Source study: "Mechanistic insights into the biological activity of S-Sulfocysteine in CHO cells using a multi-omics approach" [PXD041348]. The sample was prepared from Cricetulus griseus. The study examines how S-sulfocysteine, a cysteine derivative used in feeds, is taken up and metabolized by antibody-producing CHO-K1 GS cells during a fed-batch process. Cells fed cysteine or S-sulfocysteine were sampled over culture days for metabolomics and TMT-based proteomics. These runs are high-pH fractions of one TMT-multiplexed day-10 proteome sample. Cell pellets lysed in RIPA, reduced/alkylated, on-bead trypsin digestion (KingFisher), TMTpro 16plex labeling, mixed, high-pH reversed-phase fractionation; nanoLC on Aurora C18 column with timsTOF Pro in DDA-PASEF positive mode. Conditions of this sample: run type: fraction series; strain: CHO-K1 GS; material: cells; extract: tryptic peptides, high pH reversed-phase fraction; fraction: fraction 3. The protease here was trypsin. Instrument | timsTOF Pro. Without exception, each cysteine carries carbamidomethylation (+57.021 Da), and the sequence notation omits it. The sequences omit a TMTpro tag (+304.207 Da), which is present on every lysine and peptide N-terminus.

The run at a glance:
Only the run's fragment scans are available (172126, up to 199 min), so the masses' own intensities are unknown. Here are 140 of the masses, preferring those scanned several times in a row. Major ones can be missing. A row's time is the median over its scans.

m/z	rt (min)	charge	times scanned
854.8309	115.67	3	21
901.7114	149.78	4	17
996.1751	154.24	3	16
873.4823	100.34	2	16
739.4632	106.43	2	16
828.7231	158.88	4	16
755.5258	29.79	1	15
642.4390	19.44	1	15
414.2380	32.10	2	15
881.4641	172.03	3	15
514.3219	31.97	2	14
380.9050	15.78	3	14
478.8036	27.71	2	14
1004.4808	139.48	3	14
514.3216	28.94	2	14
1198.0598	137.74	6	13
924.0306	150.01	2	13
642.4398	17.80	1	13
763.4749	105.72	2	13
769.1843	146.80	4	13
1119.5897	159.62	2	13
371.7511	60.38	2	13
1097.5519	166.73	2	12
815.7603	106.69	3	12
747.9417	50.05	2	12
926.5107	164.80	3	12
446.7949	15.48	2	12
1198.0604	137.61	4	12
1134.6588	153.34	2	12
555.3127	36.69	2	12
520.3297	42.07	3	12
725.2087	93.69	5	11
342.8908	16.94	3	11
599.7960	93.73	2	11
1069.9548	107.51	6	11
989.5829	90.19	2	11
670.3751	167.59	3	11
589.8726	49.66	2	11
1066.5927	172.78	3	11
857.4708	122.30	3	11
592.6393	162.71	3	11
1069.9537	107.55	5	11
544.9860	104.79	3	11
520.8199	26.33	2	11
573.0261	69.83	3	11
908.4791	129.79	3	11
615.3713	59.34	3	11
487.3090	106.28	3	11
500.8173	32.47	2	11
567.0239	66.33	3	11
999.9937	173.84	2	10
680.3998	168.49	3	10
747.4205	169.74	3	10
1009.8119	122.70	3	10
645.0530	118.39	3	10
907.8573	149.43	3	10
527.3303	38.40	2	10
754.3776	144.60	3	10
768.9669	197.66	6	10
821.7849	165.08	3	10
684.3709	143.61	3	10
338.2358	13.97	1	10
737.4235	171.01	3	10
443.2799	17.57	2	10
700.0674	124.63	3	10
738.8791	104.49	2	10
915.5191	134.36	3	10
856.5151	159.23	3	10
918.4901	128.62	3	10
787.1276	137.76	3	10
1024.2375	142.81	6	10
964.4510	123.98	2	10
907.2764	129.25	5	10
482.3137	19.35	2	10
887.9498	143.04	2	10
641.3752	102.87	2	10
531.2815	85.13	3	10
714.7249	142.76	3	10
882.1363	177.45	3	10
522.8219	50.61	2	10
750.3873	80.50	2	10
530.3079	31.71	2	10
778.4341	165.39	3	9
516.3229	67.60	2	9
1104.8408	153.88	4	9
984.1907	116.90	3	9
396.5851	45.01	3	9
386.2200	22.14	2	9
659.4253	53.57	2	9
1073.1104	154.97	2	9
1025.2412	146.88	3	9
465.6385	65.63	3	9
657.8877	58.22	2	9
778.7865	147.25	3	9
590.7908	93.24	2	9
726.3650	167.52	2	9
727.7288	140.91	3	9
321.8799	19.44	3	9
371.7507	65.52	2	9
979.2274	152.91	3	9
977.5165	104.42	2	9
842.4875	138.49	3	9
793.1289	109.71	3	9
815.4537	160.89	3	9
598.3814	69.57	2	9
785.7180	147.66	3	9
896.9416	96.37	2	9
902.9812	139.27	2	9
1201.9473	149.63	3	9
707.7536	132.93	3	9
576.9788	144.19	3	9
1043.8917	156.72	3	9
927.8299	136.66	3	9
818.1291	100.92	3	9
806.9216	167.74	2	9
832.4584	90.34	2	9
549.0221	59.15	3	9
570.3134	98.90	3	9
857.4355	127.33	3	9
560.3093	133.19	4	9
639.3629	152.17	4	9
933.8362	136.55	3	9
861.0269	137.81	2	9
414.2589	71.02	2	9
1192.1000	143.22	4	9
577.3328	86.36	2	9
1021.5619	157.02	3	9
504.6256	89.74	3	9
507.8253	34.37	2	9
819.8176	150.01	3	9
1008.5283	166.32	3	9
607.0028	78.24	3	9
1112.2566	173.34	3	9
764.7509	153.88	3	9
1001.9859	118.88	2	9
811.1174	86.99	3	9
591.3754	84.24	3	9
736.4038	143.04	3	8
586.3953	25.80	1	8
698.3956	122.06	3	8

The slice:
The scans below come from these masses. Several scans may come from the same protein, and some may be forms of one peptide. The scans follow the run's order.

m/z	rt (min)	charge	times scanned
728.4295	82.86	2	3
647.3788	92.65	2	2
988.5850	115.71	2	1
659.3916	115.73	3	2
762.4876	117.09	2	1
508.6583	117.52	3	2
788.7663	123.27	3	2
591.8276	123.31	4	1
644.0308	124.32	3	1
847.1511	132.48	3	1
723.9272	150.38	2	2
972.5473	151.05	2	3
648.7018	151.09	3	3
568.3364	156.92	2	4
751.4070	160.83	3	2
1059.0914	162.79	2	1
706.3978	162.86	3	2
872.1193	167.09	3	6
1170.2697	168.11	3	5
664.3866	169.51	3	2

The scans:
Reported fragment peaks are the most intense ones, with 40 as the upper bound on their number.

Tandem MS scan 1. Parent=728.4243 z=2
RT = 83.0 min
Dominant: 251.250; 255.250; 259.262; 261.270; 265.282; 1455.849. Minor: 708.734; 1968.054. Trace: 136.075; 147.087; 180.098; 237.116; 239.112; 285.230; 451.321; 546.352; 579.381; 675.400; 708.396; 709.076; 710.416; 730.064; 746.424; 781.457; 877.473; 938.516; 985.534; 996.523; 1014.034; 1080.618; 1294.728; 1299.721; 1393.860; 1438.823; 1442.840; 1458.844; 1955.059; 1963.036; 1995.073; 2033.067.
Fragment assignments:
mz,ion
451.321,y1
546.352,b3
579.381,y2
675.400,b4
710.416,y3
746.424,b5
781.457,y4
877.473,b6
1080.618,y7
1455.849,p
Best hit: AGLEAMQK
Conf.: fairly confident, 90%
Alternatives: none found
From: Triokinase/FMN cyclase (A0A8C2QKC2)

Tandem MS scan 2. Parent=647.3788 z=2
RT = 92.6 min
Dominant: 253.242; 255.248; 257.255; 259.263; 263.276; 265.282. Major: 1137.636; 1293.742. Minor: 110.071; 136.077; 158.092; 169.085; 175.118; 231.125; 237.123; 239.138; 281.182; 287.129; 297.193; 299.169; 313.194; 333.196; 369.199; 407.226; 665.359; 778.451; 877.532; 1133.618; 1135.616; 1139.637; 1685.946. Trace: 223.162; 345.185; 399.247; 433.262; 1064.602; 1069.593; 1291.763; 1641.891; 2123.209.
Fragment assignments:
mz,ion
158.092,y1-NH3
175.118,y1
665.359,b3
778.451,b4
Best hit: QTMLVLER
Conf.: fairly confident, 90%
Alternatives: none found
From: Triokinase/FMN cyclase (A0A8C2QKC2)

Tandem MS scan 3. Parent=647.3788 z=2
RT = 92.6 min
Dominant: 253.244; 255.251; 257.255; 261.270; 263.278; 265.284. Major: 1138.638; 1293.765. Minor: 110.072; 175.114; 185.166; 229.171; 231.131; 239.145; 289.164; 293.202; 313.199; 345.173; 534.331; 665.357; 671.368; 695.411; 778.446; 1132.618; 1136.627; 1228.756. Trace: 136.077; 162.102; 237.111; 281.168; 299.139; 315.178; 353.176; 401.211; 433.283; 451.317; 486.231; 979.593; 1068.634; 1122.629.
Fragment assignments:
mz,ion
534.331,b2
665.357,b3
778.446,b4
Best hit: QTMLVLER
Conf.: fairly confident, 90%
Alternatives: none found
From: Triokinase/FMN cyclase (A0A8C2QKC2)

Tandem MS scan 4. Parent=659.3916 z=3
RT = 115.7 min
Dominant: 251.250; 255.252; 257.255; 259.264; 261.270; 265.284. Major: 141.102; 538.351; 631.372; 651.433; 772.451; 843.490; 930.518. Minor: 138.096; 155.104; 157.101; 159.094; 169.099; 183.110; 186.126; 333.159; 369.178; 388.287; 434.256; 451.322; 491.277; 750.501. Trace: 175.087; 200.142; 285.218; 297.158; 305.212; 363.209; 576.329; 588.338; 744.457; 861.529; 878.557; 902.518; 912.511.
Fragment assignments:
mz,ion
305.212,whole tag
434.256,b1
451.322,y1
491.277,b2
538.351,y2
588.338,b3
651.433,y3
744.457,a5
750.501,y4
772.451,b5
843.490,b6
861.529,y5-NH3
878.557,y5
912.511,b7-H2O
930.518,b7
Best hit: EGPALASPAQVLSK
Conf.: confident, 99%
Alternatives: none found
From: Triokinase/FMN cyclase (A0A8C2QKC2)

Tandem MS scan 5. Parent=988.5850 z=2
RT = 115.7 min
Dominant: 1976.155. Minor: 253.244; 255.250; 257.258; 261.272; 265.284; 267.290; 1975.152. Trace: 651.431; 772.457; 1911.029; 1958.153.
Fragment assignments:
mz,ion
651.431,y3
772.457,b5
1976.155,p
Best hit: EGPALASPAQVLSK
Conf.: tentative, 60%
Alternatives: another sequence or form (tentative, 40%)
From: Triokinase/FMN cyclase (A0A8C2QKC2), if the peptide is right

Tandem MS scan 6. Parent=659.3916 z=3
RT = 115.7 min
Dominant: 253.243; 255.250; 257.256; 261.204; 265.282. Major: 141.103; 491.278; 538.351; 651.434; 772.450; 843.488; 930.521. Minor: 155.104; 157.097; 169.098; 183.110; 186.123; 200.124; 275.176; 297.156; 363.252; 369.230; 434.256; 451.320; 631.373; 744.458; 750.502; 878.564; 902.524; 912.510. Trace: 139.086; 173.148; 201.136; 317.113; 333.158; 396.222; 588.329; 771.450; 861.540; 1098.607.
Same precursor as scan 4 and at about the same time. The peaks in common include scan 4's b5, b6, b7, y1, y2, y3, y4 and y5.
Fragment assignments:
mz,ion
297.156,internal PAQ
396.222,internal PAQV
434.256,b1
451.320,y1
491.278,b2
538.351,y2
588.329,b3
651.434,y3
744.458,a5
750.502,y4
772.450,b5
843.488,b6
861.540,y5-NH3
878.564,y5
902.524,a7
912.510,b7-H2O
930.521,b7
1098.607,b9
Best hit: EGPALASPAQVLSK
Conf.: confident, 99%
Alternatives: none found
From: Triokinase/FMN cyclase (A0A8C2QKC2)

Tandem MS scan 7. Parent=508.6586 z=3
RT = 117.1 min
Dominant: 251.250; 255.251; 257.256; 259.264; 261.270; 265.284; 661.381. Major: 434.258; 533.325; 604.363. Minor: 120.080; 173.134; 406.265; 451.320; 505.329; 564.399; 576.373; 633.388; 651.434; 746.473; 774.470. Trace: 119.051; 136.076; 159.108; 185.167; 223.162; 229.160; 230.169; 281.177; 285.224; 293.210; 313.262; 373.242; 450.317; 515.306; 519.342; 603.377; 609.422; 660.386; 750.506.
Fragment assignments:
mz,ion
406.265,a1
434.258,b1
451.320,y1
505.329,a2
533.325,b2
564.399,y2
576.373,a3
604.363,b3
633.388,a4
651.434,y3
661.381,b4
746.473,a5
750.506,y4
774.470,b5
Best hit: EVAGLVSLK
Conf.: confident, 99%
Alternatives: none found
From: Large ribosomal subunit protein uL11m (Mrpl11, G3I2H2)

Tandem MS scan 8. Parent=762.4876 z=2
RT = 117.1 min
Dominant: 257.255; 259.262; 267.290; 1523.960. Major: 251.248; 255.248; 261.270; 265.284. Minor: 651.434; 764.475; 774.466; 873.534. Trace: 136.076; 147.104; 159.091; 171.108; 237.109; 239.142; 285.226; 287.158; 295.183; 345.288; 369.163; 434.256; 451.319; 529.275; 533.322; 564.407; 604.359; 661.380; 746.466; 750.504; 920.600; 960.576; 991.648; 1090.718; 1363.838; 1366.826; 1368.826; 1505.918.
Same neutral mass as scan 7, in a different charge state and at about the same time. Shared peaks include that scan's b2, b3, b4, b5, y1, y2, y3 and y4.
Fragment assignments:
mz,ion
434.256,b1
451.319,y1
533.322,b2
564.407,y2
604.359,b3
651.434,y3
661.380,b4
746.466,a5
750.504,y4
774.466,b5
873.534,b6
920.600,y6
960.576,b7
991.648,y7
1090.718,y8
1523.960,p
Best hit: EVAGLVSLK
Conf.: fairly confident, 90%
Alternatives: none found
From: Large ribosomal subunit protein uL11m (Mrpl11, G3I2H2)

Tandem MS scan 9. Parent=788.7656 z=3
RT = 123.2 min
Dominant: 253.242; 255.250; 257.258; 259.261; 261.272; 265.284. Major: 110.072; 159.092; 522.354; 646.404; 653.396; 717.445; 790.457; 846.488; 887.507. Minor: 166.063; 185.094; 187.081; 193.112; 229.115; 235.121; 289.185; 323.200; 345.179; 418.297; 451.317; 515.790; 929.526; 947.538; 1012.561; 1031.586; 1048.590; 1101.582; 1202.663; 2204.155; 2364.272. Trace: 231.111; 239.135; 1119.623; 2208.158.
Fragment assignments:
mz,ion
110.072,imm H
159.092,imm W
345.179,internal TATA
418.297,b1
451.317,y1
522.354,y2
646.404,b3
653.396,y3
717.445,b4
790.457,y4
846.488,b5
887.507,y5
929.526,b6-H2O
947.538,b6
1048.590,b7
1119.623,b8
1202.663,b9-H2O
2364.272,p
Best hit: LIDAETTATAWPHMAK
Conf.: confident, 99%
Alternatives: none found
From: Triokinase/FMN cyclase (A0A8C2QKC2)

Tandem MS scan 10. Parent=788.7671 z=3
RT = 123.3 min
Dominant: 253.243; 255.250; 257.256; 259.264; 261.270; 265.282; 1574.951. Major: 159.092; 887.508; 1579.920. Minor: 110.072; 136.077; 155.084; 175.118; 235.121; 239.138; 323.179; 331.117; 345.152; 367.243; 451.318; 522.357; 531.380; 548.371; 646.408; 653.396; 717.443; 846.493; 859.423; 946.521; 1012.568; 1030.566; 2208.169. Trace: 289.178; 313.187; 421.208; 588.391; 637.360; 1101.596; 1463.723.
Same precursor as scan 9 and at about the same time. Shared peaks include scan 9's b3, b4, b5, y1, y2, y3 and y5.
Fragment assignments:
mz,ion
110.072,imm H
159.092,imm W
451.318,y1
522.357,y2
531.380,b2
646.408,b3
653.396,y3
717.443,b4
846.493,b5
887.508,y5
1030.566,b7-H2O
1101.596,b8-H2O
Best hit: LIDAETTATAWPHMAK
Conf.: confident, 99%
Alternatives: none found
From: Triokinase/FMN cyclase (A0A8C2QKC2)

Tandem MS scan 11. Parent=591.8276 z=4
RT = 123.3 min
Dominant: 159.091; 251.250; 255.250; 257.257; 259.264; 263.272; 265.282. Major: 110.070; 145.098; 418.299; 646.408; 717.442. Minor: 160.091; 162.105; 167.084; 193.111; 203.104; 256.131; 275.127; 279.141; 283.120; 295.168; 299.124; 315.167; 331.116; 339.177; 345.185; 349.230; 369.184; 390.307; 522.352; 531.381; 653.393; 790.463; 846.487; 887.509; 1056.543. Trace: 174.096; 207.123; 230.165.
Same neutral mass as scan 10, in a different charge state and at about the same time. The peaks in common include that scan's b2, b3, b4, b5, y2, y3 and y5.
Fragment assignments:
mz,ion
110.070,imm H
159.091,imm W
390.307,a1
418.299,b1
522.352,y2
531.381,b2
646.408,b3
653.393,y3
717.442,b4
790.463,y4
846.487,b5
887.509,y5
1056.543,y6-NH3
Best hit: LIDAETTATAWPHMAK
Conf.: confident, 99%
Alternatives: none found
From: Triokinase/FMN cyclase (A0A8C2QKC2)

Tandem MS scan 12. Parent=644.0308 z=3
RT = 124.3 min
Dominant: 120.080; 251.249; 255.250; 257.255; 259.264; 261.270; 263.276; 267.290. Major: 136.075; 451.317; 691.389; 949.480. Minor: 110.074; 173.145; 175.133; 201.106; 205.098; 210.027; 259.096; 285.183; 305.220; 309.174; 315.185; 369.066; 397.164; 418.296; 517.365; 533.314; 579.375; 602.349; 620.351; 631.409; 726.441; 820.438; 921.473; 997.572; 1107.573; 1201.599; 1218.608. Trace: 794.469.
Fragment assignments:
mz,ion
120.080,imm F
451.317,y1
579.375,y2
602.349,b3-H2O
620.351,b3
691.389,b4
726.441,y3
820.438,b5
921.473,a6
949.480,b6
Best hit: DLSAEELAAFQK
Conf.: confident, 99%
Alternatives: none found
From: Large ribosomal subunit protein uL11m (Mrpl11, G3I2H2)

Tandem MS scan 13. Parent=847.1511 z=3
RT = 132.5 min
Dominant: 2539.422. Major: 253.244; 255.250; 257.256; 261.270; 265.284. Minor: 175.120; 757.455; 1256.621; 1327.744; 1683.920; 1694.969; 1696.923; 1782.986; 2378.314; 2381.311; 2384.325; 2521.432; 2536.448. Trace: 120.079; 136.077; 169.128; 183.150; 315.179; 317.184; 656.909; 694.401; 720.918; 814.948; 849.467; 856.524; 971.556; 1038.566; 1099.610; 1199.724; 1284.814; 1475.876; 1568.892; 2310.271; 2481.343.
Fragment assignments:
mz,ion
120.079,imm F
175.120,y1
720.918,b8²⁺
757.455,y7
856.524,y8
971.556,y9
1099.610,y10
1327.744,b7
1568.892,b9
1683.920,b10
1782.986,b11
2539.422,p
Best hit: AKDDAFALQDVPLSSVVR
Conf.: fairly confident, 90%
Alternatives: none found
From: Large ribosomal subunit protein uL11m (Mrpl11, G3I2H2)

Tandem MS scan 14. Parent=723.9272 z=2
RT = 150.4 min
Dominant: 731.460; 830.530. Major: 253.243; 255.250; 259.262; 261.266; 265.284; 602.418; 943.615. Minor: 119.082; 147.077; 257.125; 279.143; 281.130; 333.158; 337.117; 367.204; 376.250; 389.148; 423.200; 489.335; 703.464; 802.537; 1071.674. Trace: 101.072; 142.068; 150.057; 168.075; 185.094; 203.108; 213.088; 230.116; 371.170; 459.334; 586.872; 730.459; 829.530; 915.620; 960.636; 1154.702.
Fragment assignments:
mz,ion
101.072,imm Q
147.077,y2
257.125,y3-H2O
376.250,b1
489.335,b2
602.418,b3
703.464,a4
731.460,b4
802.537,a5
830.530,b5
915.620,a6
943.615,b6
1071.674,b7
1154.702,b8-H2O
Best hit: AILEVLQTQGA
Conf.: confident, 99%
Alternatives: none found
From: Triokinase/FMN cyclase (A0A8C2QKC2)

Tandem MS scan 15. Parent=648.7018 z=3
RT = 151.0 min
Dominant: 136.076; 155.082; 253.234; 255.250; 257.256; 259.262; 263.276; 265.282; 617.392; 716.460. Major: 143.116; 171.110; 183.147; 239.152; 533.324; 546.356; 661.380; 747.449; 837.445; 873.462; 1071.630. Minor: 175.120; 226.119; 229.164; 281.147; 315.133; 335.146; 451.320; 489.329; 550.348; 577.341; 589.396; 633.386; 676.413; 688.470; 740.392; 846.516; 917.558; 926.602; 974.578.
Fragment assignments:
mz,ion
175.120,y1
533.324,b2
577.341,y5
633.386,a3
661.380,b3
676.413,y6
747.449,y7
846.516,y8
873.462,b5
917.558,y9
974.578,y10
1071.630,y11
Best hit: LDQPDPGAVAVAAIFR
Conf.: confident, 99%
Alternatives: none found
From: Triokinase/FMN cyclase (A0A8C2QKC2)

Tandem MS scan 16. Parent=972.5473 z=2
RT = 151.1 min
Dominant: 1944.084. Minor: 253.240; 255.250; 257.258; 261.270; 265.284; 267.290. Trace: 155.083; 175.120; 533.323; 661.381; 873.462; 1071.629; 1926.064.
The same neutral mass as scan 15, at another charge and at about the same time. Recurring here: that scan's b2, b3, b5, y1 and y11.
Fragment assignments:
mz,ion
175.120,y1
533.323,b2
661.381,b3
873.462,b5
1071.629,y11
1944.084,p
Best hit: LDQPDPGAVAVAAIFR
Conf.: fairly confident, 90%
Alternatives: none found
From: Triokinase/FMN cyclase (A0A8C2QKC2)

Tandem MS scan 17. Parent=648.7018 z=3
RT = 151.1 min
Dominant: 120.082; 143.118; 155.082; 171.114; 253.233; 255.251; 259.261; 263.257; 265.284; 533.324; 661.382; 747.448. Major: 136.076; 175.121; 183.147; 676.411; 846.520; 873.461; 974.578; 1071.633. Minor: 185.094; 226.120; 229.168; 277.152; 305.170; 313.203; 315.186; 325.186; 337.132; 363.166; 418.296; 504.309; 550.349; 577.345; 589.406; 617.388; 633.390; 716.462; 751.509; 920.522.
Same precursor as scan 15 and at about the same time. The peaks in common include scan 15's b5, y1, y5, y6, y7, y8, y10 and y11.
Fragment assignments:
mz,ion
120.082,imm F
175.121,y1
226.120,internal PGA
325.186,internal PGAV
418.296,b1
533.324,b2
577.345,y5
633.390,a3
661.382,b3
676.411,y6
747.448,y7
846.520,y8
873.461,b5
974.578,y10
1071.633,y11
Best hit: LDQPDPGAVAVAAIFR
Conf.: confident, 99%
Alternatives: none found
From: Triokinase/FMN cyclase (A0A8C2QKC2)

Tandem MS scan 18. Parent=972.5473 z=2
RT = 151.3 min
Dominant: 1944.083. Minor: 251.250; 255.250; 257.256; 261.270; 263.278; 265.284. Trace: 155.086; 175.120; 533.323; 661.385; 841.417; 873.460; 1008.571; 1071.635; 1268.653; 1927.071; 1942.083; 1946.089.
Same precursor as scan 16 and at about the same time. Recurring here: scan 16's b2, b3, b5, y1 and y11.
Fragment assignments:
mz,ion
175.120,y1
533.323,b2
661.385,b3
873.460,b5
1071.635,y11
1944.083,p
Best hit: LDQPDPGAVAVAAIFR
Conf.: fairly confident, 90%
Alternatives: none found
From: Triokinase/FMN cyclase (A0A8C2QKC2)

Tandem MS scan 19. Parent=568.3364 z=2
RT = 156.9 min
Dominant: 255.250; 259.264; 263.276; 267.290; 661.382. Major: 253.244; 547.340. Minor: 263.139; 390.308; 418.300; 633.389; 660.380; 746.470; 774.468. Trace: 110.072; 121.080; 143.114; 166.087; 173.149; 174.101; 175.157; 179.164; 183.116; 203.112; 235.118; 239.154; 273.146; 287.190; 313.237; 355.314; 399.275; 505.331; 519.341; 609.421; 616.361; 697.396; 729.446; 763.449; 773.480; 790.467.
Fragment assignments: -
Best hit: unassigned

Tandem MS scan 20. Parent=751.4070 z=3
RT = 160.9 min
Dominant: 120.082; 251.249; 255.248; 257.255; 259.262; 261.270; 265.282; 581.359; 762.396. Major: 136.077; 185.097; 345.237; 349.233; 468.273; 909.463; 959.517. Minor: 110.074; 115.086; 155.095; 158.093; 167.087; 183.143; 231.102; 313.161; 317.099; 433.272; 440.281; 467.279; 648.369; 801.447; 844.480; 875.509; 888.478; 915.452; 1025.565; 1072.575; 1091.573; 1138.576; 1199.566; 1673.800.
Fragment assignments:
mz,ion
120.082,imm F
158.093,y1-NH3
433.272,b1
762.396,b4
801.447,y7
888.478,y8
909.463,b5
959.517,y9
Best hit: QVDDFLASIASPSTEVLR
Conf.: fairly confident, 90%
Alternatives: none found
From: Inositol hexakisphosphate and diphosphoinositol-pentakisphosphate kinase (Ppip5k2, A0A8C2LI77)

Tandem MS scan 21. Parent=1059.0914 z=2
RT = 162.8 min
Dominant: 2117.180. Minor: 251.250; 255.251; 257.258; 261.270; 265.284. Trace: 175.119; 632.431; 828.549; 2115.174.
Fragment assignments:
mz,ion
175.119,y1
632.431,b3
828.549,b5
2117.180,p
Best hit: TLLPVPSFEDISIPER
Conf.: tentative, 60%
Alternatives: another sequence or form (tentative, 40%)
From: Large ribosomal subunit protein uL16m (Mrpl16, A0A8C2LCG2), if the peptide is right

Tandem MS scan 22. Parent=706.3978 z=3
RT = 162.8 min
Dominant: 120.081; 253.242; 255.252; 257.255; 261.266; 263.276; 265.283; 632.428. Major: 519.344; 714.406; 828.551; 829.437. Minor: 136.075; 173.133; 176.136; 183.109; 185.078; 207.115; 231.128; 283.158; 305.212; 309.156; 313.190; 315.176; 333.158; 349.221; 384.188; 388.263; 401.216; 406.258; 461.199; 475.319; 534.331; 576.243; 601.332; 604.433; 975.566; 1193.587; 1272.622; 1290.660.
Fragment assignments:
mz,ion
120.081,imm F
305.212,whole tag
384.188,y3-NH3
401.216,y3
406.258,b1
461.199,internal PSFE
519.344,b2
601.332,y5
604.433,a3
632.428,b3
714.406,y6
828.551,b5
829.437,y7
1272.622,y11-NH3
Best hit: TLLPVPSFEDISIPER
Conf.: confident, 99%
Alternatives: none found
From: Large ribosomal subunit protein uL16m (Mrpl16, A0A8C2LCG2)

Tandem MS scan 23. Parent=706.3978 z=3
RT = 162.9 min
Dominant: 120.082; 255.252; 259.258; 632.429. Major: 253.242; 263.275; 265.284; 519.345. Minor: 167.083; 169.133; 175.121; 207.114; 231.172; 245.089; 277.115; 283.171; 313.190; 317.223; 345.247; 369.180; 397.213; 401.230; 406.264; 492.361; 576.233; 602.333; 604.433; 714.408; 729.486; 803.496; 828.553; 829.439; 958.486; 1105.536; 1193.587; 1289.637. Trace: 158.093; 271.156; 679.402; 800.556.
Same precursor as scan 22 and at about the same time. Recurring here: that scan's b1, b2, b3, b5, y6 and y7.
Fragment assignments:
mz,ion
120.082,imm F
158.093,y1-NH3
175.121,y1
406.264,b1
519.345,b2
576.233,internal PSFED
604.433,a3
632.429,b3
714.408,y6
729.486,b4
800.556,a5
828.553,b5
829.439,y7
958.486,y8
1105.536,y9
1289.637,y11
Best hit: TLLPVPSFEDISIPER
Conf.: confident, 99%
Alternatives: none found
From: Large ribosomal subunit protein uL16m (Mrpl16, A0A8C2LCG2)

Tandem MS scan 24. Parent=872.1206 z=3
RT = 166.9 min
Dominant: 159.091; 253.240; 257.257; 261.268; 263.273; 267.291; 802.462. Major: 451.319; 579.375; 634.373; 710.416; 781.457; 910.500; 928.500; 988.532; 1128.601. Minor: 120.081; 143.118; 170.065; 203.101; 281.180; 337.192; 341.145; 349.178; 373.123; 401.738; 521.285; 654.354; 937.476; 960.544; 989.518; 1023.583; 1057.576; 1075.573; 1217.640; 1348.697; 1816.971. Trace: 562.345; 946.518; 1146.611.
Relative to scan 1, the neutral mass is about 1158.51 Da heavier. Shared peaks include scan 1's y1, y2, y3 and y4.
Fragment assignments:
mz,ion
159.091,imm W
451.319,y1
521.285,b2
562.345,y2-NH3
579.375,y2
634.373,b3
710.416,y3
781.457,y4
802.462,b5
910.500,y5
960.544,a6
988.532,b6
1023.583,y6
1057.576,b7-H2O
1075.573,b7
1128.601,b8-H2O
1146.611,b8
1217.640,b9
1348.697,b10
Best hit: TDLPAWSAAMDAGLEAMQK
Conf.: confident, 99%
Alternatives: none found
From: Triokinase/FMN cyclase (A0A8C2QKC2)

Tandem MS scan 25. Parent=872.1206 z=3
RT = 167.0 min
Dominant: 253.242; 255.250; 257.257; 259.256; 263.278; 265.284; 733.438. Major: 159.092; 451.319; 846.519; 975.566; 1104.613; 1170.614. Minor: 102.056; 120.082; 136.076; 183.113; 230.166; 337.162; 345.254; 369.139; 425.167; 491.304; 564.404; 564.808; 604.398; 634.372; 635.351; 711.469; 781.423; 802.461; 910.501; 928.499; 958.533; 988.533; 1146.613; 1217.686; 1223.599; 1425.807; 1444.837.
The same precursor as scan 24 and at about the same time. Recurring here: that scan's b3, b5, b6, b8, y1 and y5.
Fragment assignments:
mz,ion
102.056,imm E
159.092,imm W
451.319,y1
634.372,b3
802.461,b5
910.501,y5
988.533,b6
1146.613,b8
Best hit: TDLPAWSAAMDAGLEAMQK
Conf.: fairly confident, 90%
Alternatives: none found
From: Triokinase/FMN cyclase (A0A8C2QKC2)

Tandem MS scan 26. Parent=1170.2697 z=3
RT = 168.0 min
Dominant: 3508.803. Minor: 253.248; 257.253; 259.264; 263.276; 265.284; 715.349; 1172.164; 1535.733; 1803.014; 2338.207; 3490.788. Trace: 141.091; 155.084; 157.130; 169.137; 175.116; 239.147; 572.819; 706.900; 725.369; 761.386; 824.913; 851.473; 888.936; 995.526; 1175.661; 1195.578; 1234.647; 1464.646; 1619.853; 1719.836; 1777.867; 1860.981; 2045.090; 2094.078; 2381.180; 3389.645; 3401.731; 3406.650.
Fragment assignments:
mz,ion
175.116,y1
725.369,y12²⁺
851.473,y7
1175.661,y10
1234.647,b9
1535.733,b12
1619.853,y14
1719.836,b14
1860.981,y17
2045.090,y19
3508.803,p
Best hit: LVNSVEGCADDALAGLVACNPNLQLLQGHR
Conf.: fairly confident, 90%
Alternatives: none found
From: Triokinase/FMN cyclase (A0A8C2QKC2)

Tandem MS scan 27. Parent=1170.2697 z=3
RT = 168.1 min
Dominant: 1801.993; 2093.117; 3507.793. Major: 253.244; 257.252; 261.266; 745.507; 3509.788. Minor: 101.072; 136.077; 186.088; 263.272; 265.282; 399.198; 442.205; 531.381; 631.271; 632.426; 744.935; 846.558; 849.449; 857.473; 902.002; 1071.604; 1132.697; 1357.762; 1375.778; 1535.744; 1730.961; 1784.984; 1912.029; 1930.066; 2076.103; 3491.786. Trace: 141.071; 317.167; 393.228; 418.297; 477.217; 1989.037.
Fragment assignments:
mz,ion
101.072,imm Q
418.297,b1
857.473,b5-NH3
Best hit: LQEAQEELAGLQQQWRAQLEEQASQHR
Conf.: tentative, 55%
Alternatives: another sequence or form (tentative, 45%)

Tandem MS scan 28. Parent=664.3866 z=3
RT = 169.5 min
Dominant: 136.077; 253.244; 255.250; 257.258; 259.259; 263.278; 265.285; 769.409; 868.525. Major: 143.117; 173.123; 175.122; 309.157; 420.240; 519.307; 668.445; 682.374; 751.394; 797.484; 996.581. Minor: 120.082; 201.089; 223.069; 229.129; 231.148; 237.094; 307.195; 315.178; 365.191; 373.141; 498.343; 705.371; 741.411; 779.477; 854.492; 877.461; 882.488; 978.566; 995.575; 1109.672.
Fragment assignments:
mz,ion
136.077,imm Y
175.122,y1
201.089,internal AE
420.240,b1
498.343,y4
519.307,b2
668.445,y6
682.374,b3
741.411,a4
751.394,b4-H2O
769.409,b4
779.477,y7-H2O
797.484,y7
854.492,a5
868.525,y8
882.488,b5
978.566,y9-H2O
995.575,b6
996.581,y9
1109.672,y10
Best hit: DVYSILQAEGILLPR
Conf.: confident, 99%
Alternatives: none found
From: Inositol hexakisphosphate and diphosphoinositol-pentakisphosphate kinase (Ppip5k2, A0A8C2LI77)

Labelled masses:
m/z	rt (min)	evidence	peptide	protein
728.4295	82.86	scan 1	AGLEAMQK	Triokinase/FMN cyclase (A0A8C2QKC2)
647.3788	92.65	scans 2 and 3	QTMLVLER	Triokinase/FMN cyclase (A0A8C2QKC2)
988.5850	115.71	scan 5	EGPALASPAQVLSK (uncertain)	Triokinase/FMN cyclase (A0A8C2QKC2), if the peptide is right
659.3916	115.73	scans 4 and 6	EGPALASPAQVLSK	Triokinase/FMN cyclase (A0A8C2QKC2)
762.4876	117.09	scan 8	EVAGLVSLK	Mrpl11
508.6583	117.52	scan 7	EVAGLVSLK	Mrpl11
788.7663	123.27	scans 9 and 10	LIDAETTATAWPHMAK	Triokinase/FMN cyclase (A0A8C2QKC2)
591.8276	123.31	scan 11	LIDAETTATAWPHMAK	Triokinase/FMN cyclase (A0A8C2QKC2)
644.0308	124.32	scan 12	DLSAEELAAFQK	Mrpl11
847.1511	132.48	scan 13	AKDDAFALQDVPLSSVVR	Mrpl11
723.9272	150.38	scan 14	AILEVLQTQGA	Triokinase/FMN cyclase (A0A8C2QKC2)
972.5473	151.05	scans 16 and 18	LDQPDPGAVAVAAIFR	Triokinase/FMN cyclase (A0A8C2QKC2)
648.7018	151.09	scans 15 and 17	LDQPDPGAVAVAAIFR	Triokinase/FMN cyclase (A0A8C2QKC2)
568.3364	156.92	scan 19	unknown	-
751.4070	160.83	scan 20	QVDDFLASIASPSTEVLR	Ppip5k2
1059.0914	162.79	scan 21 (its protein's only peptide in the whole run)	TLLPVPSFEDISIPER (uncertain)	Mrpl16, if the peptide is right (rests on one peptide)
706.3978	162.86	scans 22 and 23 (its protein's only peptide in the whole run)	TLLPVPSFEDISIPER	Mrpl16 (rests on one peptide)
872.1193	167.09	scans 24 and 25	TDLPAWSAAMDAGLEAMQK	Triokinase/FMN cyclase (A0A8C2QKC2)
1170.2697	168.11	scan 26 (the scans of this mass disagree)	LVNSVEGCADDALAGLVACNPNLQLLQGHR	Triokinase/FMN cyclase (A0A8C2QKC2)
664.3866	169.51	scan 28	DVYSILQAEGILLPR	Ppip5k2

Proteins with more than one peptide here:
- Scans 1, 2, 3, 4, 6, 9, 10, 11, 14, 15, 16, 17, 18, 24, 25 and 26: 8 peptides of Triokinase/FMN cyclase (A0A8C2QKC2). These scans cover residues 6-35, 326-341, 373-380, 421-434, 466-484 and 552-578 of its 578 residues. Scan 5 may belong here too.
- Scans 7, 8, 12 and 13: 3 peptides of Large ribosomal subunit protein uL11m (Mrpl11, G3I2H2). These scans cover residues 107-115, 125-142 and 158-169 of its 192 residues.
- Scans 20 and 28: 2 peptides of Inositol hexakisphosphate and diphosphoinositol-pentakisphosphate kinase (Ppip5k2, A0A8C2LI77). These scans cover residues 136-150 and 1141-1158 of its 1242 residues.